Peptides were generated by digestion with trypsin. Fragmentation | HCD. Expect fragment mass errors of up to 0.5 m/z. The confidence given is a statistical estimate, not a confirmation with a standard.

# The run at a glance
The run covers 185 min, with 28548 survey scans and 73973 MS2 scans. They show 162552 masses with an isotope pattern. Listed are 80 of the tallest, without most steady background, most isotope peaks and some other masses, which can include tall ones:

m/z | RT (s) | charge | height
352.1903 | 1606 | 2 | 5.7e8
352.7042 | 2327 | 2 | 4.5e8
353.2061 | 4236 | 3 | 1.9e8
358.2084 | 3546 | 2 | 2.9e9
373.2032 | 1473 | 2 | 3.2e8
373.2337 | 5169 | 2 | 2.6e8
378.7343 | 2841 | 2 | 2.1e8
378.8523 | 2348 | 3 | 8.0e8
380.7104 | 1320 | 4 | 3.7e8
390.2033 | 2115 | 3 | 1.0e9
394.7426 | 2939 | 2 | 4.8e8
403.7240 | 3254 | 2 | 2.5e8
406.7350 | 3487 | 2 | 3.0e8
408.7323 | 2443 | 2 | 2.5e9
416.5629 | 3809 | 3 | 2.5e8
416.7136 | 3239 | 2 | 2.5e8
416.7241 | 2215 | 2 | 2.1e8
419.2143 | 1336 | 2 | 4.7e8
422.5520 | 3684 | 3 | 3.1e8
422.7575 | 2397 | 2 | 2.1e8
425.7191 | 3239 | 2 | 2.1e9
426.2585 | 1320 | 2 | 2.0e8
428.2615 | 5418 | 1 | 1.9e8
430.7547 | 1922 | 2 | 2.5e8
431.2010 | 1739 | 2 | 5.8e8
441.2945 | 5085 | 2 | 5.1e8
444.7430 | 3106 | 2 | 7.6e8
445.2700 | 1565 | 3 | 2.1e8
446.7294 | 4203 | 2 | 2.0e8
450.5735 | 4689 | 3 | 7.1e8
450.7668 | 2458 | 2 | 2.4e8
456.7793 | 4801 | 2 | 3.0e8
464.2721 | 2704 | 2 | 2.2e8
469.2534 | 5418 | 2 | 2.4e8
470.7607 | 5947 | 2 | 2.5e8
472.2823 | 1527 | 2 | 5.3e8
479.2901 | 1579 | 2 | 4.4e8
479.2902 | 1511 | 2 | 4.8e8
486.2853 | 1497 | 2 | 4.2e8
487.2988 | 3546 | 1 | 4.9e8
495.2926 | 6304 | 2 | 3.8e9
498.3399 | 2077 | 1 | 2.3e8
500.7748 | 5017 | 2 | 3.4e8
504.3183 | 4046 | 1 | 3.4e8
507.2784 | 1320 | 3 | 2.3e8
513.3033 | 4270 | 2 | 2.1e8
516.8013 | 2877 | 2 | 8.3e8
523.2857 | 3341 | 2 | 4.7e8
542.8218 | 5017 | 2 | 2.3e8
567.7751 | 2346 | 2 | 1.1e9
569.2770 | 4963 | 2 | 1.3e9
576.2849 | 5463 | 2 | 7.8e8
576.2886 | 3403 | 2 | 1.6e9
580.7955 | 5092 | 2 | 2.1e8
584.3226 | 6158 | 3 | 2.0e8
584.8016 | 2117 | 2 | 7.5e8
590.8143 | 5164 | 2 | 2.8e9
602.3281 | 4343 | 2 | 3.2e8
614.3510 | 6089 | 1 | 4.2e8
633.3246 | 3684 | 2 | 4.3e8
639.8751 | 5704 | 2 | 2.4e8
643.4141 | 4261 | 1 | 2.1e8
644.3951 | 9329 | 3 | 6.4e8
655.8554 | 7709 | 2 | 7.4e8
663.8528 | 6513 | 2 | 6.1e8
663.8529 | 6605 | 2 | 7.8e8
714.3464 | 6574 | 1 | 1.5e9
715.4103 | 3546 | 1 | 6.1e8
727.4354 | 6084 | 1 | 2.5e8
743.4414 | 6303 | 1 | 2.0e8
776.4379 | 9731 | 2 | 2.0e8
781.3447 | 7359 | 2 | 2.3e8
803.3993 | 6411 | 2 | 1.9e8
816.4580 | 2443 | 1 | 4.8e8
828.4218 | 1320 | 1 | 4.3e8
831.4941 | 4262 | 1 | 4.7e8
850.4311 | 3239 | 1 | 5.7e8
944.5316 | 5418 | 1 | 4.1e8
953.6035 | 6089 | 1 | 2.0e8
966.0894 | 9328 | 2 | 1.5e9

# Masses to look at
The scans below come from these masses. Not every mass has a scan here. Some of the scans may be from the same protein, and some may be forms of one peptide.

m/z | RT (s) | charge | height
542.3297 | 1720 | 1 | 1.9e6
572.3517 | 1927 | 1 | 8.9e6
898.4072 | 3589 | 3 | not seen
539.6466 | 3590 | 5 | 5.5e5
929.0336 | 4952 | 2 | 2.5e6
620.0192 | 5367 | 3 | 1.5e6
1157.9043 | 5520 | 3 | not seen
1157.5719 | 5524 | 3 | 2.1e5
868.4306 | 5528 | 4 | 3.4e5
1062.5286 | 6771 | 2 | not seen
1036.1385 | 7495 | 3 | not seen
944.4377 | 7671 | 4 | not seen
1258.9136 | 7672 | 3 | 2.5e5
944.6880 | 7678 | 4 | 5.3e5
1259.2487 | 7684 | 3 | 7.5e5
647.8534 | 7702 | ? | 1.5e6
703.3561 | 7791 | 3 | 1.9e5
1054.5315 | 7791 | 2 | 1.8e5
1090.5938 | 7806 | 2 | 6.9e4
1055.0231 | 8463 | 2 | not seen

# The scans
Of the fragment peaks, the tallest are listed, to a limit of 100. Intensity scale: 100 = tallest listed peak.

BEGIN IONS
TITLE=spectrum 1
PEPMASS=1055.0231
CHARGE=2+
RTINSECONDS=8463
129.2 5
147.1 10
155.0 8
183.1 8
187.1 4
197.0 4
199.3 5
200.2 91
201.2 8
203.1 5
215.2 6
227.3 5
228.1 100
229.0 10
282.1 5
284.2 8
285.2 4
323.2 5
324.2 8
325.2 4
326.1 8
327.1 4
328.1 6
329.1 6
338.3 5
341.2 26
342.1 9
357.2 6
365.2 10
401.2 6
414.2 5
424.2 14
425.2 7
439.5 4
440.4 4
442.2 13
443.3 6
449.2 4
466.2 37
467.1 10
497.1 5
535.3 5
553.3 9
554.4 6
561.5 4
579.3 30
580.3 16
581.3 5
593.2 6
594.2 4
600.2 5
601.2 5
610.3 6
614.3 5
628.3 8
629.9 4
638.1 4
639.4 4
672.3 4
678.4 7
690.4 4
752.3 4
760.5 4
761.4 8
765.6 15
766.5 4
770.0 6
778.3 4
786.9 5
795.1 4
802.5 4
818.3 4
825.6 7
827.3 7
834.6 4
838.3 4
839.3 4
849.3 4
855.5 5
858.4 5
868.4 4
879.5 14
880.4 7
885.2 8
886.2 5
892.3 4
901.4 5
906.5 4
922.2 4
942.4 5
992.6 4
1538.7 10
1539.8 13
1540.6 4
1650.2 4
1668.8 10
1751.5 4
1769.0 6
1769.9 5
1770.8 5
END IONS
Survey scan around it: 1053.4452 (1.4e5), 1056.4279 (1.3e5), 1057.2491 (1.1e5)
Interpreted peaks: 228.1 b2, 200.2 a2, 466.2 y4, 579.3 y5, 341.2 b3, 765.6 y7, 424.2 b4-H2O, 879.5 y8, 442.2 b4, 467.1 y4 13C, 147.1 y1, 365.2 y3, 1538.7 y15, 553.3 b5-H2O, 885.2 y17^2, 628.3 b6, 324.2 b3-NH3, 880.4 y8 13C, 678.4 y6, 610.3 b6-H2O, 770.0 y15^2, 323.2 b3-H2O, 901.4 b9, 129.2 y1-H2O, 414.2 a4, 766.5 y7 13C, 449.2 y4-NH3, 992.6 y9
ID: NIITEGN[Deamidated]GTESLNSVITSMK
Estimated probability: 95%
Alternative assignments: none

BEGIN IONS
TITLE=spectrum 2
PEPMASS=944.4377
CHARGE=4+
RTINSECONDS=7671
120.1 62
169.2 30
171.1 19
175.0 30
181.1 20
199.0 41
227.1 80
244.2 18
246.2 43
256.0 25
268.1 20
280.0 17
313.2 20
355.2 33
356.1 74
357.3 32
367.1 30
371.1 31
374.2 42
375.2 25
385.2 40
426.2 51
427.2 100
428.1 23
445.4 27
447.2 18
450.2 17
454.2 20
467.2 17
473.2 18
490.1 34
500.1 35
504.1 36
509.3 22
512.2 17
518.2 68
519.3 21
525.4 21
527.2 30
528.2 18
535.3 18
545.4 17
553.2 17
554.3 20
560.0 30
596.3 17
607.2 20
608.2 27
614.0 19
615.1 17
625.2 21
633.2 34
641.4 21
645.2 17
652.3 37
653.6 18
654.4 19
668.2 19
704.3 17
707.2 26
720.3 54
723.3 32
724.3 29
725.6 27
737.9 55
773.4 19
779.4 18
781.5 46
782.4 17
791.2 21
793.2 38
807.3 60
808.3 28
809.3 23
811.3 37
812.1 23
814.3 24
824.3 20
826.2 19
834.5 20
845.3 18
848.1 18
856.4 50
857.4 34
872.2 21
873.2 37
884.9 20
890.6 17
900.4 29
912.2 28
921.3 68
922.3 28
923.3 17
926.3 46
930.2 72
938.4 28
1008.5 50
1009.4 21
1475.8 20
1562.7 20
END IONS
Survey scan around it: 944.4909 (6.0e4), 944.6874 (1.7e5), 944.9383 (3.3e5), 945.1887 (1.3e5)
Interpreted peaks: 930.2 y18^2, 518.2 b5, 921.3 y8, 120.1 immonium F, 807.3 y7, 737.9 y14^2, 720.3 y6, 1008.5 y9, 926.3 b9-NH3, 781.5 y15^2, 246.2 y2, 504.1 y4, 500.1 b5-H2O, 633.2 y5, 371.1 b4, 175.0 y1, 922.3 y8 13C, 808.3 y7 13C, 375.2 y3, 814.3 b8, 519.3 b5 13C, 1009.4 y9 13C, 1475.8 b29-H2O^2, 1562.7 b31-H2O^2, 668.2 b7-H2O
ID: GSPEFPAQETPTTFPEEAPTVSPAVAQSNSSEEEAR
Estimated probability: 90%
Alternative assignments: none

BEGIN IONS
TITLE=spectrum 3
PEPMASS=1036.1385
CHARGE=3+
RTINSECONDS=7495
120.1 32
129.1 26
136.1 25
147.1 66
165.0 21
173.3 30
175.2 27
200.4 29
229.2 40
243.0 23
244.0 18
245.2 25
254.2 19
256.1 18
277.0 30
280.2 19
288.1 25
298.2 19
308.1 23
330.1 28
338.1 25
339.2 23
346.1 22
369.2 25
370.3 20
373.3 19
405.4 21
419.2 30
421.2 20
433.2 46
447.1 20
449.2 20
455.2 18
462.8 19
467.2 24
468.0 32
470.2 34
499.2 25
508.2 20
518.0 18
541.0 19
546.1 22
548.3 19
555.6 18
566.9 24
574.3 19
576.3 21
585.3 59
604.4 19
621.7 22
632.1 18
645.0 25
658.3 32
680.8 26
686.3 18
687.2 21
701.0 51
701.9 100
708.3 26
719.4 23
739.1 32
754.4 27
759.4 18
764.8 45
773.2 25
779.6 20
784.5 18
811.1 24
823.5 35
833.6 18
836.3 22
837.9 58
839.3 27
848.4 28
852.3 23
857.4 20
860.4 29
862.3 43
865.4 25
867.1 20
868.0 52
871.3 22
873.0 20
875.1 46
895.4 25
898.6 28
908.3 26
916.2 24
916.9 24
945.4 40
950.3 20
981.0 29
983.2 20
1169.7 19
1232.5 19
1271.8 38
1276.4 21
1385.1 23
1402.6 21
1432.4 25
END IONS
Interpreted peaks: nothing assigned
ID: no reliable match

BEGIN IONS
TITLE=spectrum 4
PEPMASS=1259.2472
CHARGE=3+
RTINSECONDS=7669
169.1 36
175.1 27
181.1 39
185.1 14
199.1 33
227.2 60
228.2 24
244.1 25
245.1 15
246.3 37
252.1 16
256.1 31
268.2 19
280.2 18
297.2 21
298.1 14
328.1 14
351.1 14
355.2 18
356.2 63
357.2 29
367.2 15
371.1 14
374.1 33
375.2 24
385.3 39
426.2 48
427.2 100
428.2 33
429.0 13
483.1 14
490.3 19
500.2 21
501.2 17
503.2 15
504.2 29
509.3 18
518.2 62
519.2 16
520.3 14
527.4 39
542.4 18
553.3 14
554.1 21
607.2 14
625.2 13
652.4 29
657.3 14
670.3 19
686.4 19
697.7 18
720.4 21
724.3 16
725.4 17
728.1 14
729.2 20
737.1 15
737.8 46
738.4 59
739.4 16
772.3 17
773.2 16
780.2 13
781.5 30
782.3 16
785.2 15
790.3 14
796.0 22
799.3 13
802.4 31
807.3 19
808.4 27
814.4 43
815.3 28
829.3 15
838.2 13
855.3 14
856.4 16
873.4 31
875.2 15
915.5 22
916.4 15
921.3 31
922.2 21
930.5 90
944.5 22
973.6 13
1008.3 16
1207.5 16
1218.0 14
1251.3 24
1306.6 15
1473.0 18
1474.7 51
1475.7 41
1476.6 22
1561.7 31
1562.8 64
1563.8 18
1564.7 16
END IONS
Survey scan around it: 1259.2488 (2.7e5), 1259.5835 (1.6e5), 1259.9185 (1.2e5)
Interpreted peaks: 1562.8 b31-H2O^2, 518.2 b5, 1474.7 y14, 737.8 y14^2, 814.4 b8, 1475.7 y14 13C, 246.3 y2, 1561.7 y15, 921.3 y8, 781.5 y15^2, 504.2 y4, 815.3 b8 13C, 175.1 y1, 375.2 y3, 922.2 y8 13C, 720.4 y6, 500.2 b5-H2O, 686.4 b7, 807.3 y7, 1008.3 y9, 519.2 b5 13C, 1207.5 y11, 1306.6 y12, 371.1 b4, 790.3 y7-NH3
ID: GSPEFPAQETPTTFPEEAPTVSPAVAQSNSSEEEAR picked at isotope +1
Estimated probability: 90%
Alternative assignments: none

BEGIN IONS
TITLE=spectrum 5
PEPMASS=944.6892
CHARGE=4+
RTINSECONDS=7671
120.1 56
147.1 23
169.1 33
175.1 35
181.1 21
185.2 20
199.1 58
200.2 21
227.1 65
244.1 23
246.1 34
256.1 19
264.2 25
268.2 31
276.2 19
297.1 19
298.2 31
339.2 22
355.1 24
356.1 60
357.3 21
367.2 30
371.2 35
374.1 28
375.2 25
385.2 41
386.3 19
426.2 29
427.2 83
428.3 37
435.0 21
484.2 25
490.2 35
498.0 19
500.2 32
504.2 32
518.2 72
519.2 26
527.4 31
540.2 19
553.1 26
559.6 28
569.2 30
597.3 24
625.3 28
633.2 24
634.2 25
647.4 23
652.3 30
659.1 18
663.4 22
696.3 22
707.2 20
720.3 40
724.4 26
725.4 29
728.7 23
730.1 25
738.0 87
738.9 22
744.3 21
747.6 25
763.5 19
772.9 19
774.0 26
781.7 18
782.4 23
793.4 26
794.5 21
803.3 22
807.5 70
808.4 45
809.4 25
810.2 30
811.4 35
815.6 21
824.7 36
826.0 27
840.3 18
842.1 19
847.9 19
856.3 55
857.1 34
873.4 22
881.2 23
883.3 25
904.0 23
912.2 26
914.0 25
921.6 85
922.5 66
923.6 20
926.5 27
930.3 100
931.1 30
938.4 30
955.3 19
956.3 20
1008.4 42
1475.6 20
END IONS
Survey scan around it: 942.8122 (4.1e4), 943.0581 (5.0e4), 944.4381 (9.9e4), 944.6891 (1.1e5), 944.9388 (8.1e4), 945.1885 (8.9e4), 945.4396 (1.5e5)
Interpreted peaks: 930.3 y18^2, 738.0 y14^2, 518.2 b5, 807.5 y7, 120.1 immonium F, 808.4 y7 13C, 1008.4 y9, 720.3 y6, 371.2 b4, 175.1 y1, 246.1 y2, 504.2 y4, 519.2 b5 13C, 375.2 y3, 633.2 y5, 597.3 b6-H2O
ID: GSPEFPAQETPTTFPEEAPTVSPAVAQSNSSEEEAR picked at isotope +1
Estimated probability: 90%
Alternative assignments: none

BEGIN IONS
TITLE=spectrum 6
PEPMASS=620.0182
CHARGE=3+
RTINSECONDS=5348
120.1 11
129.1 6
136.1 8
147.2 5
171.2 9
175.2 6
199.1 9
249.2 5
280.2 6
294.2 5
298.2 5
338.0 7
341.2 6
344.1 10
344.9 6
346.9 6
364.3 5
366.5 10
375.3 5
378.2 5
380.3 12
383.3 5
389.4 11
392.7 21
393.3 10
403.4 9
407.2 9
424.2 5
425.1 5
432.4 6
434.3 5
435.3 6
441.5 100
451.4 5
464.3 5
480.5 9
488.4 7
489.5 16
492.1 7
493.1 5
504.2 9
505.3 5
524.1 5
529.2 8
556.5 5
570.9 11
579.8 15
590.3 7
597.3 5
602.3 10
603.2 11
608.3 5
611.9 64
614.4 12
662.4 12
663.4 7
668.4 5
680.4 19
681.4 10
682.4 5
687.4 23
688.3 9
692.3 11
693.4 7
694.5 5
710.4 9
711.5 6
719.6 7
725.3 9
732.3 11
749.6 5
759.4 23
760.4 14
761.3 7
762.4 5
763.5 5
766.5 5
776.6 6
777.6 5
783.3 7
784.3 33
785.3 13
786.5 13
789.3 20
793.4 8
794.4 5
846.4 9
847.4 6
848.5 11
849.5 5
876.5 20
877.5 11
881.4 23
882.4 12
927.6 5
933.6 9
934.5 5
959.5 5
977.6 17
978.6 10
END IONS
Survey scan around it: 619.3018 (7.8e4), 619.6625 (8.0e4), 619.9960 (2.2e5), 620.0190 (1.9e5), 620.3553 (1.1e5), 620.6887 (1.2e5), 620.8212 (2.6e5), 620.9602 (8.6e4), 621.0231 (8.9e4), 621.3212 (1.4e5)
Interpreted peaks: 441.5 y9^2, 784.3 y8, 881.4 y9, 687.4 y7, 392.7 y8^2, 876.5 b8, 680.4 b6, 977.6 b9, 489.5 b9^2, 785.3 y8 13C, 882.4 y9 13C, 389.4 b7^2, 877.5 b8 13C, 978.6 b9 13C, 344.1 y7^2, 681.4 b6 13C, 199.1 a2, 688.3 y7 13C, 590.3 y6, 129.1 y1-H2O, 959.5 b9-H2O, 378.2 y4, 383.3 b3, 147.2 y1
ID: LLRPLSPVTPPPPN[Deamidated]SGSK
Estimated probability: 95%
Alternative assignments: none

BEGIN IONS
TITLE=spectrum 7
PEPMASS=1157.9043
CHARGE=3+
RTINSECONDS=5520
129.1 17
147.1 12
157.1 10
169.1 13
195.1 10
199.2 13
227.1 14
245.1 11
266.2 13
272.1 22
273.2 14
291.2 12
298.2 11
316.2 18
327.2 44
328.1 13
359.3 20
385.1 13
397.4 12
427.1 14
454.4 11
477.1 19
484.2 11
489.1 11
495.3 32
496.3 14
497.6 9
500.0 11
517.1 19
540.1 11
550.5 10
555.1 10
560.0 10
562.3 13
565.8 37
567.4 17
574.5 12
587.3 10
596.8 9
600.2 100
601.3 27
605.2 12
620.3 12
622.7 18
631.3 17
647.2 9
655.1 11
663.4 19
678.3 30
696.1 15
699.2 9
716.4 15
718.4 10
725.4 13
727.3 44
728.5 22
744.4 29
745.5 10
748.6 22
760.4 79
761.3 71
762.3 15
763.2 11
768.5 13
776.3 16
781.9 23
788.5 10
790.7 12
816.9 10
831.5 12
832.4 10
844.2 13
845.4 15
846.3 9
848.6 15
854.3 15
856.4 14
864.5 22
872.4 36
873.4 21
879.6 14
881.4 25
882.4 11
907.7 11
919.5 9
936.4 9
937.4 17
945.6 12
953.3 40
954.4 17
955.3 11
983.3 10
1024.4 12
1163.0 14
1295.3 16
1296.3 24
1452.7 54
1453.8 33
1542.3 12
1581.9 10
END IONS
Interpreted peaks: 600.2 y6, 1452.7 y14, 727.3 y14^2, 953.3 y9, 1453.8 y14 13C, 678.3 y13^2, 601.3 y6 13C, 881.4 b9, 272.1 y2, 359.3 y3, 316.2 b3, 954.4 y9 13C, 1295.3 y25^2, 227.1 b2-H2O, 856.4 y8, 945.6 b19^2, 1542.3 y30^2, 1024.4 y10, 245.1 b2, 882.4 b9 13C, 484.2 b5, 157.1 y1-H2O, 936.4 y9-NH3 or b19-H2O^2
ID: EDAAPTKPAPPAPPPPQNLQPESDAPQQPGSSPR picked at isotope +2
Estimated probability: 85%
Alternative assignments: EDAAPTKPAPPAPPPPQN[Deamidated]LQPESDAPQQPGSSPR picked at isotope +1 - 5%
A deamidated peptide is hard to tell from a heavier isotope of the unmodified one.

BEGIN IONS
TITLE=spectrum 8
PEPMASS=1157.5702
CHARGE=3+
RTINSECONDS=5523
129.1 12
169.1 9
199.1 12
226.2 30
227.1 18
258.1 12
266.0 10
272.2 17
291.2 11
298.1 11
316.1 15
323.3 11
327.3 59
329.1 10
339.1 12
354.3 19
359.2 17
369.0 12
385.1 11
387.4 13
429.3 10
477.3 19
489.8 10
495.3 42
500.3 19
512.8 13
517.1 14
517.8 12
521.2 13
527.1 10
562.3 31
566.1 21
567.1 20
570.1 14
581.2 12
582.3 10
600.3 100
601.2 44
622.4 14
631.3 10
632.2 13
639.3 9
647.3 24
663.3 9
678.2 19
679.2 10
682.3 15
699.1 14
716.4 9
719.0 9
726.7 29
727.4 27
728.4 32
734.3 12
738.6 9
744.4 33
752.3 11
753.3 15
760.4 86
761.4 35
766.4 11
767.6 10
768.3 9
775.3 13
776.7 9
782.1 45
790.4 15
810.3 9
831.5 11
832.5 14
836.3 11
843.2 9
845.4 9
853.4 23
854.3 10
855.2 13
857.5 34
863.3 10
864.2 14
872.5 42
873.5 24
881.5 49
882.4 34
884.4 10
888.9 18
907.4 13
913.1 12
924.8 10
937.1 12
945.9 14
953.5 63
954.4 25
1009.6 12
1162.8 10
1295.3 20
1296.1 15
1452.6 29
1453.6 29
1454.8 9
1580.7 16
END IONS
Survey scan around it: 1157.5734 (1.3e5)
Interpreted peaks: 600.3 y6, 953.5 y9, 881.5 b9, 601.2 y6 13C, 882.4 b9 13C, 728.4 y7, 1452.6 y14, 1453.6 y14 13C, 954.4 y9 13C, 853.4 a9, 1295.3 y25^2, 477.3 y9^2, 888.9 b18^2, 359.2 y3, 272.2 y2, 1580.7 y15, 316.1 b3, 622.4 b13^2, 512.8 y10^2, 1009.6 b20^2, 298.1 b3-H2O, 1162.8 y22^2, 489.8 b10^2
ID: EDAAPTKPAPPAPPPPQNLQPESDAPQQPGSSPR picked at isotope +1
Estimated probability: 98%
Alternative assignments: none

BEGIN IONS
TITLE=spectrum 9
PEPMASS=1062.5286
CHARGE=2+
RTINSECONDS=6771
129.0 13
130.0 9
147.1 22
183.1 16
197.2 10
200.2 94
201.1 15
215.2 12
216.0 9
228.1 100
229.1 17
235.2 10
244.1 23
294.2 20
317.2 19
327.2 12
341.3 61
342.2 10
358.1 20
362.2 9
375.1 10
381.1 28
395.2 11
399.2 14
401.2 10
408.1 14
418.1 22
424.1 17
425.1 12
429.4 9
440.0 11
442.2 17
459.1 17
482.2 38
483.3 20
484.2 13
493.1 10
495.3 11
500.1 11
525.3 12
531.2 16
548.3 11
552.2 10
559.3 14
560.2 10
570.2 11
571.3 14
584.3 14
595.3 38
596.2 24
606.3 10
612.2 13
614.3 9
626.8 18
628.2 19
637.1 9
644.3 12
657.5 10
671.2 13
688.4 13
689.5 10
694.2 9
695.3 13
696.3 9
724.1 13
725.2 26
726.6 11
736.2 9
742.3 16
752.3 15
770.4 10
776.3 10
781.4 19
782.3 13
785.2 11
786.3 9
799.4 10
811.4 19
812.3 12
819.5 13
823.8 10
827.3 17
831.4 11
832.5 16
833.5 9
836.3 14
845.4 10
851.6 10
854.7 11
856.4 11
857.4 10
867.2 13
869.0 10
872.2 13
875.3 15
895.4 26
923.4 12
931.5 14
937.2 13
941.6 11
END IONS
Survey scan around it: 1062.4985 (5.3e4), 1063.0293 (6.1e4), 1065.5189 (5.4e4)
Compared with scan 1, this peptide measures about 15.01 Da heavier. The peaks in common include that scan's b2, b3, b4 and y1.
Interpreted peaks: 228.1 b2, 200.2 a2, 341.3 b3, 595.3 y5, 482.2 y4, 381.1 y3, 895.4 y8, 725.2 b7-NH3, 147.1 y1, 294.2 y2, 781.4 y7 or b8-H2O, 442.2 b4, 742.3 b7, 571.3 b5, 129.0 y1-H2O, 799.4 b8
ID: NIITEGNGTESLNSVITSM[Oxidation]K
Estimated probability: 99%
Alternative assignments: none

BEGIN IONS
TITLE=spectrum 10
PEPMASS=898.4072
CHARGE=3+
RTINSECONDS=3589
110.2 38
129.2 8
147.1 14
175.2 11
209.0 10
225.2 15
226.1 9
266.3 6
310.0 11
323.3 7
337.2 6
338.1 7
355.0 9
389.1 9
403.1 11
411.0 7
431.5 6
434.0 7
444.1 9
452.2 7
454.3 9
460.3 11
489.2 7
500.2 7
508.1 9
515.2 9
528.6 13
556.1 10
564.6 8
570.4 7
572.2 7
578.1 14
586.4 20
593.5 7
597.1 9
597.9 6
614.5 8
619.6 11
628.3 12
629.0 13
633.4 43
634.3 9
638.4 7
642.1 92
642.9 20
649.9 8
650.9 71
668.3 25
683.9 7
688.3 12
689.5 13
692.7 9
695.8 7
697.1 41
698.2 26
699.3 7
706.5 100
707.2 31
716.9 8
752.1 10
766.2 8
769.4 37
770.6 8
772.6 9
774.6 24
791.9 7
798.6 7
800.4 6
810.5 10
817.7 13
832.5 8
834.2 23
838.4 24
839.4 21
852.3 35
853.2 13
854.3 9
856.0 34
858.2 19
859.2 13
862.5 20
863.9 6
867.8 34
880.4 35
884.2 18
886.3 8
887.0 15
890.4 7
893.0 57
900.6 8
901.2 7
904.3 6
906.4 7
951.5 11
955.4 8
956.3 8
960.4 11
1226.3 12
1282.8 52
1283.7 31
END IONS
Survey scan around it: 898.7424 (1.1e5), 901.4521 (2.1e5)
Interpreted peaks: 642.1 y12^2, 1282.8 y12 or y23^2, 110.2 immonium H, 769.4 y7, 856.0 y23^3, 867.8 y16^2, 668.3 y6, 774.6 y14^2, 884.2 y8, 403.1 y3, 960.4 b8, 175.2 y1, 460.3 y4, 810.5 b14-H2O^2, 515.2 b4, 955.4 y9, 593.5 y11^2, 572.2 b5, 337.2 b3-H2O
ID: KPEC[Carbamidomethyl]GSWDVSHQPETADTAHGVER
Estimated probability: 99%
Alternative assignments: none

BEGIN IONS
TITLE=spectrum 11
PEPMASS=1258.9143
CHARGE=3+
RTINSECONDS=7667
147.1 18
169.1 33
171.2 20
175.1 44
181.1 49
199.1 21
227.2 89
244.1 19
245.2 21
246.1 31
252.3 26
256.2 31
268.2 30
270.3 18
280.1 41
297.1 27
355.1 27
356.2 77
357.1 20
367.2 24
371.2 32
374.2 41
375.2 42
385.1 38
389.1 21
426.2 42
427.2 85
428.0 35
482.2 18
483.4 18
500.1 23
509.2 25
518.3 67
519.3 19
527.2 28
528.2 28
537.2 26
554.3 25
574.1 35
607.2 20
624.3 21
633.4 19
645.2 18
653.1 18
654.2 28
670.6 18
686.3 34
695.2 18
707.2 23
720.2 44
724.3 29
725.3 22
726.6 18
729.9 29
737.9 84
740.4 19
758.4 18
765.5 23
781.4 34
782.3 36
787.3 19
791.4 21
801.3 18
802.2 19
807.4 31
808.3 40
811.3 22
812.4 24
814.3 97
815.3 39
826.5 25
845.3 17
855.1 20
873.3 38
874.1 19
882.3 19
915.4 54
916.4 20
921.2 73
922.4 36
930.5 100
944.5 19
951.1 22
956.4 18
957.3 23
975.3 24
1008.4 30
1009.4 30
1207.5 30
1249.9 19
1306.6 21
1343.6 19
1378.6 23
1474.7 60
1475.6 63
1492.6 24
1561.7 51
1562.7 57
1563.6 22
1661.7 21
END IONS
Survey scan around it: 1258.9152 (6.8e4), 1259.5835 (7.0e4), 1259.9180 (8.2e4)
Same neutral mass as scan 2, at another charge and at about the same time. The peaks in common include scan 2's y2, y3, y5, y6, y7, y9, y14^2 and y15^2.
Interpreted peaks: 814.3 b8, 737.9 y14^2, 518.3 b5, 1474.7 y14, 1562.7 b31-H2O^2, 1561.7 y15, 720.2 y6, 175.1 y1, 375.2 y3, 815.3 b8 13C, 781.4 y15^2, 686.3 b7, 371.2 b4, 246.1 y2, 807.4 y7, 1207.5 y11, 1008.4 y9, 500.1 b5-H2O, 1306.6 y12, 1343.6 b13, 519.3 b5 13C, 633.4 y5, 956.4 y19-H2O^2
ID: GSPEFPAQETPTTFPEEAPTVSPAVAQSNSSEEEAR
Estimated probability: 99%
Alternative assignments: none

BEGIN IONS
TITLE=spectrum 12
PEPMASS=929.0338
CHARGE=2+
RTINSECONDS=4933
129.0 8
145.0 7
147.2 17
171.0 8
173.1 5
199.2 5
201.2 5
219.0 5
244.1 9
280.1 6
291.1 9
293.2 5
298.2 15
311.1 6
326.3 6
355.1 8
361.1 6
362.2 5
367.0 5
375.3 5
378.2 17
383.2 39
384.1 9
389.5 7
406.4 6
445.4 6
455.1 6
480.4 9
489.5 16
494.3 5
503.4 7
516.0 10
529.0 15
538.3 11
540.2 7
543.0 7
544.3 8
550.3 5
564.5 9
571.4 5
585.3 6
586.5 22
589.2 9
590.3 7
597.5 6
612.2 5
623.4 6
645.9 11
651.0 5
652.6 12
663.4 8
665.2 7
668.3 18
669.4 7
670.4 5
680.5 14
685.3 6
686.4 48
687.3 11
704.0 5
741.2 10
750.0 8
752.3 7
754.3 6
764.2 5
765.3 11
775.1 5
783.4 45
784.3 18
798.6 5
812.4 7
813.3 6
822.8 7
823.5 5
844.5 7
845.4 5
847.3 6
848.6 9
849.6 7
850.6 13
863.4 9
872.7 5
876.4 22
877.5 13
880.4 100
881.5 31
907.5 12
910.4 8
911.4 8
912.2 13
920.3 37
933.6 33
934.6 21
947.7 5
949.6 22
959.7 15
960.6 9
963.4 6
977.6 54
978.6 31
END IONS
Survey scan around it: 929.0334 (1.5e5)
Against scan 6, this peptide measures about 0.98 Da lighter. The peaks in common include scan 6's b3, b6, b8, b9, y1 and y4.
Interpreted peaks: 880.4 y9, 977.6 b9, 686.4 y7, 783.4 y8, 383.2 b3, 920.3 p-H2O^2, 881.5 y9 13C, 978.6 b9 13C, 876.4 b8, 586.5 b11^2, 784.3 y8 13C, 668.3 y7-H2O, 378.2 y4, 147.2 y1, 959.7 b9-H2O, 680.5 b6, 877.5 b8 13C, 687.3 y7 13C, 765.3 y8-H2O, 480.4 b4, 589.2 y6, 384.1 b3 13C, 848.6 a8, 291.1 y3, 863.4 y9-NH3 or y17-H2O^2, 355.1 a3, 663.4 b6-NH3, 129.0 y1-H2O, 963.4 y10-H2O, 199.2 a2
ID: LLRPLSPVTPPPPNSGSK
Estimated probability: 99%
Alternative assignments: none

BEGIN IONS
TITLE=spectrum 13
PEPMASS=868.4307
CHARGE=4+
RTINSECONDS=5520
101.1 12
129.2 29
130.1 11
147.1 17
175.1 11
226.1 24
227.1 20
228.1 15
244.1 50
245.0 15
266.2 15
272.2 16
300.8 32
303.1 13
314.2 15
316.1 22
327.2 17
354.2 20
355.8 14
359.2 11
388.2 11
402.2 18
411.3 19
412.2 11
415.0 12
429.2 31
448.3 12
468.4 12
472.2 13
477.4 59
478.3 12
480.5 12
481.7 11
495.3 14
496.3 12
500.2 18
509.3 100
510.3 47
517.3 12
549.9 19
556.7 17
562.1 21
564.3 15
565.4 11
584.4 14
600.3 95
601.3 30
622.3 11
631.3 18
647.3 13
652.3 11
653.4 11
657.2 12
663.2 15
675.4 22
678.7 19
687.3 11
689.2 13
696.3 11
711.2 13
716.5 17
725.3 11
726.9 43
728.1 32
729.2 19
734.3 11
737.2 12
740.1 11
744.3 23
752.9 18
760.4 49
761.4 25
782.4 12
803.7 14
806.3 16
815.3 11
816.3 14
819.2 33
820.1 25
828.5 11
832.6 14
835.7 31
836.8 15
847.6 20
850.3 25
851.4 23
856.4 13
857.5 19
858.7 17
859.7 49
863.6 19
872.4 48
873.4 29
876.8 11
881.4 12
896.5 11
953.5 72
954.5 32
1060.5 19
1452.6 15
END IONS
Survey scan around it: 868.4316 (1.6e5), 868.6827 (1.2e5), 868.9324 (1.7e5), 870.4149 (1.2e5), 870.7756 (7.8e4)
Interpreted peaks: 600.3 y6, 953.5 y9, 477.4 y9^2, 726.9 y14^2, 954.5 y9 13C, 300.8 y6^2, 601.3 y6 13C, 316.1 b3, 272.2 y2, 1452.6 y14, 856.4 y8, 881.4 b9, 622.3 b13^2, 696.3 b7-NH3, 359.2 y3, 175.1 y1
ID: EDAAPTKPAPPAPPPPQNLQPESDAPQQPGSSPR picked at isotope +1
Estimated probability: 90%
Alternative assignments: none

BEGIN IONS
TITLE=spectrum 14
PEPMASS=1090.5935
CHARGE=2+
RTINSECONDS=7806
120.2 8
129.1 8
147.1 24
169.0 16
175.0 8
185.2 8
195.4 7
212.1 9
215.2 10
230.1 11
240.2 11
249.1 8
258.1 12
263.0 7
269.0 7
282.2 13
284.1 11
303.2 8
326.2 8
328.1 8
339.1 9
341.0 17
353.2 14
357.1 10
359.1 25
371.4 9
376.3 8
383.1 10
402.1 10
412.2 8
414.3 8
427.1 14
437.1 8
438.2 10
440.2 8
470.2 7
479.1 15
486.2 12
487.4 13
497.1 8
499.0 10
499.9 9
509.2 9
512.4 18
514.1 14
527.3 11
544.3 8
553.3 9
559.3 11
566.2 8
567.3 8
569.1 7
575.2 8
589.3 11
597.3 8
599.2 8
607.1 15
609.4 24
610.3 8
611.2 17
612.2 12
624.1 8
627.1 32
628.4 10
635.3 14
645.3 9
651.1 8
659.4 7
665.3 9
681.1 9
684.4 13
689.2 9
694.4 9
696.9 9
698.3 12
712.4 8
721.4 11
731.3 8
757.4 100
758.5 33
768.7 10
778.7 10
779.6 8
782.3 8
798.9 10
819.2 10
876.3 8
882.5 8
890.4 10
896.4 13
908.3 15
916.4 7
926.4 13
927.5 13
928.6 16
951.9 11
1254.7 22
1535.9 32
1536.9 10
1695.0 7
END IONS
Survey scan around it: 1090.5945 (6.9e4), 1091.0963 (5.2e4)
Interpreted peaks: 757.4 y7, 758.5 y7 13C, 627.1 b7-H2O, 1535.9 y15, 359.1 b4 or y3, 147.1 y1, 1254.7 y12, 341.0 b4-H2O or y3-H2O, 908.3 b10-H2O, 487.4 b5, 684.4 y13^2, 926.4 b10, 258.1 b3, 527.3 b6-NH3, 230.1 a3, 240.2 b3-H2O, 559.3 y5, 1536.9 y15 13C, 819.2 y16^2, 768.7 y15^2, 645.3 b7, 129.1 y1-H2O, 412.2 y4-H2O, 544.3 b6, 470.2 b5-NH3
ID: GSITQGTPALPQ[Deamidated]TGIPTEALVK
Estimated probability: 90%
Alternative assignments: none

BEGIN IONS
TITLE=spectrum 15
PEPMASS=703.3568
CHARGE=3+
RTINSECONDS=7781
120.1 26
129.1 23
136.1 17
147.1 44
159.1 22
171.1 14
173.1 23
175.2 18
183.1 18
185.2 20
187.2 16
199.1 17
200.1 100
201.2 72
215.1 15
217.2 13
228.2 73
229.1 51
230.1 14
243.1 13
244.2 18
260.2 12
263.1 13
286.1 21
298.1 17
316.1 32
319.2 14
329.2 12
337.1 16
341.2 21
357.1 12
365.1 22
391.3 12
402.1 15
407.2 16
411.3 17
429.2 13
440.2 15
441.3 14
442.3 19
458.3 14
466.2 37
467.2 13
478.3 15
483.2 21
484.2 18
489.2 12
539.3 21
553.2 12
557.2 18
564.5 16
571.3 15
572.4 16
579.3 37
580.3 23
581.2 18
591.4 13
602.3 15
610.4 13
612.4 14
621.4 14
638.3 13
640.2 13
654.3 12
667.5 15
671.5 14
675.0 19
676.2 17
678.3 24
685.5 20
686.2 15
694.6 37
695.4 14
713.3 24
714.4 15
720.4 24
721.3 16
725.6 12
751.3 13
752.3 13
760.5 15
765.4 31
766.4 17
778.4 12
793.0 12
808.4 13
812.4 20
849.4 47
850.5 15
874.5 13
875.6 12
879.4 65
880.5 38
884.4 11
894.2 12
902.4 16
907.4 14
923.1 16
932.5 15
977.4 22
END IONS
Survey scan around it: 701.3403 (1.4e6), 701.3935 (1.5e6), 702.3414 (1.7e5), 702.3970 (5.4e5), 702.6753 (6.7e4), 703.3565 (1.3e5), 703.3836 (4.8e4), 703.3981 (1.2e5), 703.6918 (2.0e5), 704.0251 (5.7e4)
Against scan 1, the neutral mass is about 0.98 Da lighter. Recurring here: that scan's b4, y1, y3, y4, y5, y6, y7 and y8.
Interpreted peaks: 200.1 a2, 228.2 b2, 879.4 y8, 147.1 y1, 880.5 y8 13C, 466.2 y4, 579.3 y5, 765.4 y7, 678.3 y6, 129.1 y1-H2O, 365.1 y3, 341.2 b3, 442.3 b4, 766.4 y7 13C, 571.3 b5, 467.2 y4 13C, 884.4 y17^2
ID: NIITEGNGTESLNSVITSMK
Estimated probability: 99%
Alternative assignments: none

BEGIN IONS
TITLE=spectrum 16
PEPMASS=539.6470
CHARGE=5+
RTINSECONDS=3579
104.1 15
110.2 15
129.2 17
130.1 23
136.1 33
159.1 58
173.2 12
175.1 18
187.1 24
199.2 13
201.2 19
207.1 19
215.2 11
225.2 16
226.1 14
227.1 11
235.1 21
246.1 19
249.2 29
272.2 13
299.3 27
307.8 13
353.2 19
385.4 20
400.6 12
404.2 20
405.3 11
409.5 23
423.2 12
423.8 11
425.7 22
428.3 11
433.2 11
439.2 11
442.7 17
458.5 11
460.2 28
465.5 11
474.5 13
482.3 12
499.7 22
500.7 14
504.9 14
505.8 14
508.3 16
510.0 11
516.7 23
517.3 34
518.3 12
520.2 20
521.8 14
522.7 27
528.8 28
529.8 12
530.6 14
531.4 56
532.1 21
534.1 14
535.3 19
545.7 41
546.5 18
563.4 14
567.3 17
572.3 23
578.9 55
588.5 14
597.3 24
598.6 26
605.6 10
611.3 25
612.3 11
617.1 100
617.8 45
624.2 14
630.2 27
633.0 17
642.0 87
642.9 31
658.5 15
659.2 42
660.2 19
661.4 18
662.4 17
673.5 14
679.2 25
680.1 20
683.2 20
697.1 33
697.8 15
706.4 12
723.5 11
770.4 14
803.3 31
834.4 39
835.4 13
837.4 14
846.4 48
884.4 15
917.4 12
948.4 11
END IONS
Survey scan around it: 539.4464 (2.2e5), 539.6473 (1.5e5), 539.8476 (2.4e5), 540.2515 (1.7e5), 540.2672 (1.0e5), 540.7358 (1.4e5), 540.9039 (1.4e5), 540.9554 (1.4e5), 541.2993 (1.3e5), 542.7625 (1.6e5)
Interpreted peaks: 617.1 y17^3, 642.0 y12^2, 159.1 immonium W, 578.9 y16^3, 659.2 b6, 545.7 y15^3, 460.2 y4, 597.3 y5, 572.3 b5, 660.2 b6 13C, 175.1 y1, 110.2 immonium H, 884.4 y8
ID: KPEC[Carbamidomethyl]GSWDVSHQPETADTAHGVER picked at isotope +1
Estimated probability: 99%
Alternative assignments: none

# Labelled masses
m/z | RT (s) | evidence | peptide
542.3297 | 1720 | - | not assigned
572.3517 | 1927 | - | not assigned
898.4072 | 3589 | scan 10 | KPEC[Carbamidomethyl]GSWDVSHQPETADTAHGVER
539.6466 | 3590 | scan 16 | KPEC[Carbamidomethyl]GSWDVSHQPETADTAHGVER picked at isotope +1
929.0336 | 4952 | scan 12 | LLRPLSPVTPPPPNSGSK
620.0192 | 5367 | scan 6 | LLRPLSPVTPPPPN[Deamidated]SGSK
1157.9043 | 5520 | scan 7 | EDAAPTKPAPPAPPPPQNLQPESDAPQQPGSSPR picked at isotope +2
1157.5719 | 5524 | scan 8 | EDAAPTKPAPPAPPPPQNLQPESDAPQQPGSSPR picked at isotope +1
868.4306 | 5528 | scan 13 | EDAAPTKPAPPAPPPPQNLQPESDAPQQPGSSPR picked at isotope +1
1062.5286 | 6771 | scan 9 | NIITEGNGTESLNSVITSM[Oxidation]K
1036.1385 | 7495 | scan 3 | not assigned
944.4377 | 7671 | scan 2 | GSPEFPAQETPTTFPEEAPTVSPAVAQSNSSEEEAR
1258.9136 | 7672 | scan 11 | GSPEFPAQETPTTFPEEAPTVSPAVAQSNSSEEEAR
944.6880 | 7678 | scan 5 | GSPEFPAQETPTTFPEEAPTVSPAVAQSNSSEEEAR picked at isotope +1
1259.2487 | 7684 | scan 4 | GSPEFPAQETPTTFPEEAPTVSPAVAQSNSSEEEAR picked at isotope +1
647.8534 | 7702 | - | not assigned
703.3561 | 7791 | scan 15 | NIITEGNGTESLNSVITSMK
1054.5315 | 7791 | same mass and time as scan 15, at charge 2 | NIITEGNGTESLNSVITSMK
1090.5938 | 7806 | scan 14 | GSITQGTPALPQ[Deamidated]TGIPTEALVK
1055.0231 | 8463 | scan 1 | NIITEGN[Deamidated]GTESLNSVITSMK